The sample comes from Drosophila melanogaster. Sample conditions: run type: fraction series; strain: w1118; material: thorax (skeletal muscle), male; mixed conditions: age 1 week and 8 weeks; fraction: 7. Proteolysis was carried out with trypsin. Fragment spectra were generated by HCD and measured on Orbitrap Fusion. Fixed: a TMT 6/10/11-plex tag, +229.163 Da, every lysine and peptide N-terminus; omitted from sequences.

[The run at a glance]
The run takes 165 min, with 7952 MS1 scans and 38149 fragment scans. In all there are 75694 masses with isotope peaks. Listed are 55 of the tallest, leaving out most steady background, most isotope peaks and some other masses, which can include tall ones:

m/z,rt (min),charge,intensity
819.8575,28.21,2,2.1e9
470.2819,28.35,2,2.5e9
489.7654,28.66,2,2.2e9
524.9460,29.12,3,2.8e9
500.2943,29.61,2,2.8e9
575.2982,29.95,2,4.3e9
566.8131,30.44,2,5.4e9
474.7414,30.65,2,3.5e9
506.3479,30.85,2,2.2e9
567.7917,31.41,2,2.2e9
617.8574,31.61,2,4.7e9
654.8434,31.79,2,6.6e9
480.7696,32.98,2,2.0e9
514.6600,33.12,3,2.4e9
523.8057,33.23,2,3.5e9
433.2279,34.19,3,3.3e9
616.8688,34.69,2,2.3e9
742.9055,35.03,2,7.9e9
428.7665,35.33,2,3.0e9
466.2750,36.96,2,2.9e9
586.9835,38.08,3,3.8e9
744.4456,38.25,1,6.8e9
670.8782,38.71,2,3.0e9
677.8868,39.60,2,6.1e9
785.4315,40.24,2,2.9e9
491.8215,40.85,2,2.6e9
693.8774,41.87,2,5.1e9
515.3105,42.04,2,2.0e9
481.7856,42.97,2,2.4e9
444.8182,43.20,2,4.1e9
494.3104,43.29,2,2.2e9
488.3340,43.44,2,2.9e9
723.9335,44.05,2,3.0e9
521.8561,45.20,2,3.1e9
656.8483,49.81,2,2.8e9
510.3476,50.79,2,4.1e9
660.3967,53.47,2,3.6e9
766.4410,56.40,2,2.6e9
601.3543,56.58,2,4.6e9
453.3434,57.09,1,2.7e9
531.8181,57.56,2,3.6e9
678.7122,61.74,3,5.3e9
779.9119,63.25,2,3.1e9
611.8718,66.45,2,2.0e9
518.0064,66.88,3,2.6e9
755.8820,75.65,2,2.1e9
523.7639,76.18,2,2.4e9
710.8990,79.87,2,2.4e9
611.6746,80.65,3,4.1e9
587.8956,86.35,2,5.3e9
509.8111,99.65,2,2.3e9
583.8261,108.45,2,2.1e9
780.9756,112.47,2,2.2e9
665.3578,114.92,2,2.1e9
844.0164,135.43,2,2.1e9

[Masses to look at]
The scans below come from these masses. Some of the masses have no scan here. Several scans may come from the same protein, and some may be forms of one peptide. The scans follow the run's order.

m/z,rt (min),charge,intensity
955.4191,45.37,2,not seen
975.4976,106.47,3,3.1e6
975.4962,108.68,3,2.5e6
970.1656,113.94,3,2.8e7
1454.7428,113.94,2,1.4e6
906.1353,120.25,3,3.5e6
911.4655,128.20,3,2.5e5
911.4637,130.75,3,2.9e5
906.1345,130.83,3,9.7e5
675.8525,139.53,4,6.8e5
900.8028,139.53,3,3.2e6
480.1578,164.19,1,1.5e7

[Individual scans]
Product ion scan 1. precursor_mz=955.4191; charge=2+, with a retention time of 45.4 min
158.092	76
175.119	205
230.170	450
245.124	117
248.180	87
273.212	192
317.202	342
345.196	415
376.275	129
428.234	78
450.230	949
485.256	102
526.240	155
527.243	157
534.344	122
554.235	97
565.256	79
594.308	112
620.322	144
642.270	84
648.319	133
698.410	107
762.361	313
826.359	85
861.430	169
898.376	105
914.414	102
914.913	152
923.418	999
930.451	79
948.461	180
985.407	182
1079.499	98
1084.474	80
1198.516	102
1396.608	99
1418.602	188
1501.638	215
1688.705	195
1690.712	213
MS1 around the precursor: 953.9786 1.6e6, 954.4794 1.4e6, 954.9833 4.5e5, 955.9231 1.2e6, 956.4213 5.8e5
Ions assigned:
158.092,y(1)-NH3
175.119,y(1)
230.170,whole tag
245.124,y(2)-NH3
317.202,a(1)
345.196,b(1)
428.234,b(2)-CH4SO
450.230,y(4)
485.256,b(3)-CH4SO
565.256,y(5)
648.319,b(4)-CH4SO
762.361,b(5)-CH4SO
826.359,b(5)
861.430,b(6)-CH4SO
898.376,y(8)
923.418,precursor-CH4SO^2
948.461,b(7)-CH4SO
985.407,y(9)
1079.499,b(8)-CH4SO
1084.474,y(10)
1198.516,y(11)
1396.608,b(11)-CH4SO
1418.602,y(13)
1501.638,y(14)-CH4SO
Assignment: DM(ox)GYNVSMMADSTSR 99%

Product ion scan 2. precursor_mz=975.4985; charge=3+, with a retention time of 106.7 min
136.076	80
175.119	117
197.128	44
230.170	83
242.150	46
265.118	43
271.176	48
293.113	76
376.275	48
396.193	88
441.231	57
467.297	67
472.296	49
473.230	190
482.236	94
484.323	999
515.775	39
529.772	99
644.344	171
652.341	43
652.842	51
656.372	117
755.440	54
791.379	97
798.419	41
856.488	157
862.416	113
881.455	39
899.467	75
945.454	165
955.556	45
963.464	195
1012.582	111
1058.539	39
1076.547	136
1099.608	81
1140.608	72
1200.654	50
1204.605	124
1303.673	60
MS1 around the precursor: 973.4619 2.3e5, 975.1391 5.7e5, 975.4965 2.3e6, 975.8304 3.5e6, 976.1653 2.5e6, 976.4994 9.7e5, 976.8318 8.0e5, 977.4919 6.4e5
Ions assigned:
136.076,Y immonium
175.119,y(1)
197.128,int PV
230.170,whole tag
242.150,int IQ
265.118,int YE-CO
271.176,y(2)-NH3
293.113,int YE
467.297,y(4)-NH3
472.296,b(2)
484.323,y(4)
644.344,b(4)
656.372,y(6)
755.440,y(7)
791.379,b(5)
798.419,b(6)-CH4SO
856.488,y(8)
862.416,b(6)
899.467,b(7)-CH4SO
945.454,b(7)-H2O
955.556,y(9)
963.464,b(7)
1012.582,y(10)
1058.539,b(8)-H2O
1076.547,b(8)
1099.608,y(11)
1140.608,b(9)-CH4SO
1200.654,y(12)
1204.605,b(9)
1303.673,b(10)
Assignment: LEGDM(ox)ATIQVYEETSGVTVGDPVLR 99%

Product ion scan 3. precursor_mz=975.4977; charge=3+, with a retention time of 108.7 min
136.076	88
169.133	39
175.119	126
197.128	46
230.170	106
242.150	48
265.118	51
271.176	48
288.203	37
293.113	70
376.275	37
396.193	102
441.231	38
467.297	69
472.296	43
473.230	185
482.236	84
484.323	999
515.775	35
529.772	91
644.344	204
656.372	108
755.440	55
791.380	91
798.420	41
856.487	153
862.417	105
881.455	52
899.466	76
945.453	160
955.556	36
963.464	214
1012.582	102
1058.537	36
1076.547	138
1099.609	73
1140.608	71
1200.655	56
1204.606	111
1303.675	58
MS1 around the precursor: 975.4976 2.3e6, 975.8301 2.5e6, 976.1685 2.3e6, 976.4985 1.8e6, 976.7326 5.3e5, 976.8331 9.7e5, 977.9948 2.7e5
Same precursor as scan 2, but 2 min later. The peaks in common include scan 2's y(4), y(6), y(7), y(8), y(9), y(10), y(11) and y(12).
Ions assigned:
136.076,Y immonium
169.133,int PV-CO
175.119,y(1)
197.128,int PV
230.170,whole tag
242.150,int IQ
265.118,int YE-CO
271.176,y(2)-NH3
288.203,y(2)
293.113,int YE
467.297,y(4)-NH3
472.296,b(2)
484.323,y(4)
644.344,b(4)
656.372,y(6)
755.440,y(7)
791.380,b(5)
798.420,b(6)-CH4SO
856.487,y(8)
862.417,b(6)
899.466,b(7)-CH4SO
945.453,b(7)-H2O
955.556,y(9)
963.464,b(7)
1012.582,y(10)
1058.537,b(8)-H2O
1076.547,b(8)
1099.609,y(11)
1140.608,b(9)-CH4SO
1200.655,y(12)
1204.606,b(9)
1303.675,b(10)
Assignment: LEGDM(ox)ATIQVYEETSGVTVGDPVLR 99%

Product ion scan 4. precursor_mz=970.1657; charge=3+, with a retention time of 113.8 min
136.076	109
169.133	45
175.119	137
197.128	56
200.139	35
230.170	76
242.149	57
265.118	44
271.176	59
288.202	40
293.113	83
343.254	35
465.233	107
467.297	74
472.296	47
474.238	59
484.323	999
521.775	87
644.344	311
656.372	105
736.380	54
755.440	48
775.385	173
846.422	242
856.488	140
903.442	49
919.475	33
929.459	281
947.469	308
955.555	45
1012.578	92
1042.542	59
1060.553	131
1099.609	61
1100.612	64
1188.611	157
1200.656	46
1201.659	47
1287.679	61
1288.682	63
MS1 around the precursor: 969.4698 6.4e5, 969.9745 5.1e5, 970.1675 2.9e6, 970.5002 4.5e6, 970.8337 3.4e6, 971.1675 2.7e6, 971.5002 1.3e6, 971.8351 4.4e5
Relative to scan 3, this peptide measures about 16.00 Da lighter. Recurring here: that scan's y(4), y(6), y(7), y(8), y(9), y(10), y(11) and y(12). Shifted by that mass: that scan's b(5) to 775.385, b(6) to 846.422, b(7) to 947.469, b(8) to 1060.553, b(9) to 1188.611.
Ions assigned:
136.076,Y immonium
169.133,int PV-CO
175.119,y(1)
197.128,int PV
230.170,whole tag
242.149,int IQ
265.118,int YE-CO
271.176,y(2)-NH3
288.202,y(2)
293.113,int YE
343.254,b(1)
467.297,y(4)-NH3
472.296,b(2)
484.323,y(4)
644.344,b(4)
656.372,y(6)
755.440,y(7)
775.385,b(5)
846.422,b(6)
856.488,y(8)
919.475,a(7)
929.459,b(7)-H2O
947.469,b(7)
955.555,y(9)
1012.578,y(10)
1042.542,b(8)-H2O
1060.553,b(8)
1099.609,y(11)
1100.612,y(11)+i
1188.611,b(9)
1200.656,y(12)
1201.659,y(12)+i
1287.679,b(10)
1288.682,b(10)+i
Assignment: LEGDMATIQVYEETSGVTVGDPVLR 99%

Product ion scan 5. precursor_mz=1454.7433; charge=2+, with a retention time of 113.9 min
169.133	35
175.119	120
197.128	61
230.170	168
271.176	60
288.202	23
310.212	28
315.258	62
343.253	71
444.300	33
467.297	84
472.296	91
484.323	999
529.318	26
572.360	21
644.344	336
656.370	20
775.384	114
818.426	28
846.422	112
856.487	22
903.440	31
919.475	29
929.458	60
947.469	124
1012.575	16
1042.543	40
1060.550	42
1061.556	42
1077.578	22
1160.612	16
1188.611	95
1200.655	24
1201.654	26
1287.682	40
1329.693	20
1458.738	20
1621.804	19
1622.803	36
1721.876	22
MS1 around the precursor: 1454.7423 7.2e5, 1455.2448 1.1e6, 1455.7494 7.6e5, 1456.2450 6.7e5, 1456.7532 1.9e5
The same neutral mass as scan 4, at another charge and at about the same time. Shared peaks include that scan's b(10), y(1), y(2), y(4), y(6), y(8), y(10) and y(12).
Ions assigned:
169.133,int PV-CO
175.119,y(1)
197.128,int PV
230.170,whole tag
271.176,y(2)-NH3
288.202,y(2)
310.212,int PVL
315.258,a(1)
343.253,b(1)
444.300,a(2)
467.297,y(4)-NH3
472.296,b(2)
484.323,y(4)
529.318,b(3)
644.344,b(4)
656.370,y(6)
775.384,b(5)
818.426,a(6)
846.422,b(6)
856.487,y(8)
919.475,a(7)
929.458,b(7)-H2O
947.469,b(7)
1012.575,y(10)
1042.543,b(8)-H2O
1060.550,b(8)
1061.556,b(8)+i
1160.612,a(9)
1188.611,b(9)
1200.655,y(12)
1201.654,y(12)+i
1287.682,b(10)
1329.693,y(13)
1458.738,y(14)
1621.804,y(15)
1622.803,y(15)+i
Assignment: LEGDMATIQVYEETSGVTVGDPVLR 99%

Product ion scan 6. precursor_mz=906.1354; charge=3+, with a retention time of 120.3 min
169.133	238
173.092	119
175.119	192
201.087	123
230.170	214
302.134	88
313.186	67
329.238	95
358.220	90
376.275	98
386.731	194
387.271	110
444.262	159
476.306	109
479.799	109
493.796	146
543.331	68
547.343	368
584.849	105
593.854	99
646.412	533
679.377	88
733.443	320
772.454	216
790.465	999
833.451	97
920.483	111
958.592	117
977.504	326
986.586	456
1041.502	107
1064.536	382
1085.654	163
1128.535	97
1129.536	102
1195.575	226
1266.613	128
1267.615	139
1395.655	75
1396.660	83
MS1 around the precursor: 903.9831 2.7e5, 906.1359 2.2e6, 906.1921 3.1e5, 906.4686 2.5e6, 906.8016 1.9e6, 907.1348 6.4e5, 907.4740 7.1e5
Ions assigned:
173.092,int TA
175.119,y(1)
201.087,int AE
230.170,whole tag
302.134,int TAE
329.238,b(1)
387.271,y(3)
476.306,b(2)
547.343,b(3)
646.412,b(4)
679.377,y(5)
733.443,b(5)
772.454,b(6)-H2O
790.465,b(6)
833.451,y(7)-CH4SO
920.483,y(8)-CH4SO
958.592,a(8)
977.504,y(9)-CH4SO
986.586,b(8)
1041.502,y(9)
1064.536,y(10)-CH4SO
1085.654,b(9)
1128.535,y(10)
1129.536,y(10)+i
1195.575,y(11)-CH4SO
1266.613,y(12)-CH4SO
1267.615,y(12)-CH4SO+i
1395.655,y(13)-CH4SO
1396.660,y(13)-CH4SO+i
Assignment: VFAVSGPVVTAEAMSGSAM(ox)YELVR 98%

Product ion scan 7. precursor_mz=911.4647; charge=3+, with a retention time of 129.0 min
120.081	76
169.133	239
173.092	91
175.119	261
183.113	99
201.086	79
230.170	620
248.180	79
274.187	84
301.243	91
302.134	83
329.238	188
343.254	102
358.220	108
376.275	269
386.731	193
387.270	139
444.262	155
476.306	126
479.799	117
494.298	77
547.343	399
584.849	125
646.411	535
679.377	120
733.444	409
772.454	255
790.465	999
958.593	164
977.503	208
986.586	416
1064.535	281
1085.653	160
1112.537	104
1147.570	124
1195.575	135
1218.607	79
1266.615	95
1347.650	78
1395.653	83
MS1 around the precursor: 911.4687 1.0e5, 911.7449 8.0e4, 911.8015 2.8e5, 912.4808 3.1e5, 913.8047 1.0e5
Relative to scan 6, this peptide measures about 15.99 Da heavier. The peaks in common include that scan's b(4), b(5), b(6), b(8), b(9), y(1), y(3) and y(5).
Ions assigned:
120.081,F immonium
173.092,int TA
175.119,y(1)
201.086,int AE
230.170,whole tag
274.187,y(2)
301.243,a(1)
302.134,int TAE
329.238,b(1)
387.270,y(3)
476.306,b(2)
547.343,b(3)
646.411,b(4)
679.377,y(5)
733.444,b(5)
772.454,b(6)-H2O
790.465,b(6)
958.593,a(8)
977.503,y(9)-CH4SO
986.586,b(8)
1064.535,y(10)-CH4SO
1085.653,b(9)
Assignment: VFAVSGPVVTAEAM(ox)SGSAM(ox)YELVR 99%

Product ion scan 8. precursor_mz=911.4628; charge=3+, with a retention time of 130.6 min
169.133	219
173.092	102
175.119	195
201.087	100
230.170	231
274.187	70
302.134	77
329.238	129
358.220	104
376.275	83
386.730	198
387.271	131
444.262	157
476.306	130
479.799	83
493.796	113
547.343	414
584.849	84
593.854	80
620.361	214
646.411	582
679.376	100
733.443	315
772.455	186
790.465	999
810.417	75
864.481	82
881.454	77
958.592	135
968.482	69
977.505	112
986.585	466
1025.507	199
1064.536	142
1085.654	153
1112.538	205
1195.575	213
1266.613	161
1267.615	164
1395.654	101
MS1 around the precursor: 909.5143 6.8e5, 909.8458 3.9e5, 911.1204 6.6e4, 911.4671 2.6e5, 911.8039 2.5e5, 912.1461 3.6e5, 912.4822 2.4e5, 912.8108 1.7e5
The same precursor as scan 7, but 2 min later. The peaks in common include that scan's b(5), b(6), b(8), b(9), y(1), y(2), y(3) and y(5).
Ions assigned:
173.092,int TA
175.119,y(1)
201.087,int AE
230.170,whole tag
274.187,y(2)
302.134,int TAE
329.238,b(1)
387.271,y(3)
476.306,b(2)
547.343,b(3)
646.411,b(4)
679.376,y(5)
733.443,b(5)
772.455,b(6)-H2O
790.465,b(6)
958.592,a(8)
977.505,y(9)-CH4SO
986.585,b(8)
1064.536,y(10)-CH4SO
1085.654,b(9)
Assignment: VFAVSGPVVTAEAM(ox)SGSAM(ox)YELVR 99%

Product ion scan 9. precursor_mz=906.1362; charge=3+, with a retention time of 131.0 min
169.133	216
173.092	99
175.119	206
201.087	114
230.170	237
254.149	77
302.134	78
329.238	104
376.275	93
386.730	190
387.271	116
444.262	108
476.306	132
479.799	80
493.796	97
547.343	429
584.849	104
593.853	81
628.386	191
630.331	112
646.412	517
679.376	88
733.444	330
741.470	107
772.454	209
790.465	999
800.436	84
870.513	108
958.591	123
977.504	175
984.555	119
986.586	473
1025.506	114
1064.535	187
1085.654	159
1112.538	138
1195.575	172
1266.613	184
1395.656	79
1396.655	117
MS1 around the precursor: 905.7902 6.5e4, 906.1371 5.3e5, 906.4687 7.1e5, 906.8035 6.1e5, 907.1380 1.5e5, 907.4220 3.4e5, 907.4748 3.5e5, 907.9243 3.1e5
The same precursor as scan 6, but 11 min later. A modification may sit on another residue here, which would move the fragments between the two sites. The peaks in common include scan 6's b(4), b(5), b(6), b(8), b(9), y(1), y(3) and y(5).
Ions assigned:
173.092,int TA
175.119,y(1)
201.087,int AE
230.170,whole tag
254.149,int GPV
302.134,int TAE
329.238,b(1)
387.271,y(3)
476.306,b(2)
547.343,b(3)
646.412,b(4)
679.376,y(5)
733.444,b(5)
772.454,b(6)-H2O
790.465,b(6)
958.591,a(8)
986.586,b(8)
1025.506,y(9)
1085.654,b(9)
1112.538,y(10)
1195.575,y(11)-CH4SO
1266.613,y(12)-CH4SO
1395.656,y(13)-CH4SO
1396.655,y(13)-CH4SO+i
Assignment: VFAVSGPVVTAEAM(ox)SGSAMYELVR 99%

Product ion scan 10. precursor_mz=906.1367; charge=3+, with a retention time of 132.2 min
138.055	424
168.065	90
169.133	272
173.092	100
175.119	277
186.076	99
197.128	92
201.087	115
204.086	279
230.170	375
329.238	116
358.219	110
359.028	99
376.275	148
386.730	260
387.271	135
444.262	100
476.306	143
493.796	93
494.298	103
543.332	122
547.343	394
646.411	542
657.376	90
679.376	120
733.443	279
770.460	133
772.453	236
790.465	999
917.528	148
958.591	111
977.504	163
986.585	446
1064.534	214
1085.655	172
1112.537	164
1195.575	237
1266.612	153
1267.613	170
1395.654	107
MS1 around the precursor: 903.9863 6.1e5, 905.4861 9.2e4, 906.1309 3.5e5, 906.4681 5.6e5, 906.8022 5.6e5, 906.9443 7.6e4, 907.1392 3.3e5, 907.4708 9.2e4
The same precursor as scan 9. Recurring here: that scan's b(5), b(6), b(8), b(9), y(1), y(3), y(5) and y(10).
Ions assigned:
169.133,int PV-CO
173.092,int TA
175.119,y(1)
197.128,int PV
201.087,int AE
230.170,whole tag
329.238,b(1)
387.271,y(3)
476.306,b(2)
547.343,b(3)
646.411,b(4)
679.376,y(5)
733.443,b(5)
772.453,b(6)-H2O
790.465,b(6)
958.591,a(8)
986.585,b(8)
1085.655,b(9)
1112.537,y(10)
1195.575,y(11)-CH4SO
1266.612,y(12)-CH4SO
1267.613,y(12)-CH4SO+i
1395.654,y(13)-CH4SO
Assignment: VFAVSGPVVTAEAM(ox)SGSAMYELVR 98%

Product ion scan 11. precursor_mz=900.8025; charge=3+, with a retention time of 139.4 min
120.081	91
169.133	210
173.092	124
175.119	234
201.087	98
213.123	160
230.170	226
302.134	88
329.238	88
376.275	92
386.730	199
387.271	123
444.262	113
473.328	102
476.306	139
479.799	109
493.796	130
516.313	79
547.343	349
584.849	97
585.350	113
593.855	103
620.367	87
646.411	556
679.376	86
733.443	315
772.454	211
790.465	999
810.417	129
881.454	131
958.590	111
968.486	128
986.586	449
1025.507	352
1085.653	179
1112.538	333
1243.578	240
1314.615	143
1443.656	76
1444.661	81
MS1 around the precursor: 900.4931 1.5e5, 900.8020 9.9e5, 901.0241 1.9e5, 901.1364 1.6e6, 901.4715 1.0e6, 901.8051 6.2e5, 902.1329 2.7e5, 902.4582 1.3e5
Compared with scan 6, the neutral mass is about 16.00 Da lighter. The peaks in common include that scan's b(4), b(5), b(6), b(8), b(9), y(1), y(3) and y(5). Shifted by that mass: scan 6's y(9) to 1025.507, y(10) to 1112.538.
Ions assigned:
120.081,F immonium
173.092,int TA
175.119,y(1)
201.087,int AE
230.170,whole tag
302.134,int TAE
329.238,b(1)
387.271,y(3)
476.306,b(2)
516.313,y(4)
547.343,b(3)
646.411,b(4)
679.376,y(5)
733.443,b(5)
772.454,b(6)-H2O
790.465,b(6)
810.417,y(6)
881.454,y(7)
958.590,a(8)
968.486,y(8)
986.586,b(8)
1025.507,y(9)
1085.653,b(9)
1112.538,y(10)
1243.578,y(11)
1314.615,y(12)
1443.656,y(13)
1444.661,y(13)+i
Assignment: VFAVSGPVVTAEAMSGSAMYELVR 99%

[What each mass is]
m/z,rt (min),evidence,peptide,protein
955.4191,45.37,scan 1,DM(ox)GYNVSMMADSTSR,Vha68-2
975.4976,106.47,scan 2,LEGDM(ox)ATIQVYEETSGVTVGDPVLR,Vha68-2 (or a close relative)
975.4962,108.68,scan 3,LEGDM(ox)ATIQVYEETSGVTVGDPVLR,Vha68-2 (or a close relative)
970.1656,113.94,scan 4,LEGDMATIQVYEETSGVTVGDPVLR,Vha68-2 (or a close relative)
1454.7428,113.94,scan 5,LEGDMATIQVYEETSGVTVGDPVLR,Vha68-2 (or a close relative)
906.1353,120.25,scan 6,VFAVSGPVVTAEAMSGSAM(ox)YELVR,Vha68-2
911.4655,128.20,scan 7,VFAVSGPVVTAEAM(ox)SGSAM(ox)YELVR,Vha68-2
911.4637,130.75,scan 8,VFAVSGPVVTAEAM(ox)SGSAM(ox)YELVR,Vha68-2
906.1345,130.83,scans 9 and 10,VFAVSGPVVTAEAM(ox)SGSAMYELVR,Vha68-2
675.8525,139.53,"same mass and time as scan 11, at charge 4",VFAVSGPVVTAEAMSGSAMYELVR,Vha68-2
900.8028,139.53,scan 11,VFAVSGPVVTAEAMSGSAMYELVR,Vha68-2
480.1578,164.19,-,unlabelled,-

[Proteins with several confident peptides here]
- Scans 1, 2, 3, 4, 5, 6, 7, 8, 9, 10 and 11: 3 peptides of V-type proton ATPase catalytic subunit A isoform 2 (Vha68-2, Q27331). These scans cover residues 19-42, 55-79 and 336-350 of its 614 residues. 1 of the peptides could also come from a close relative.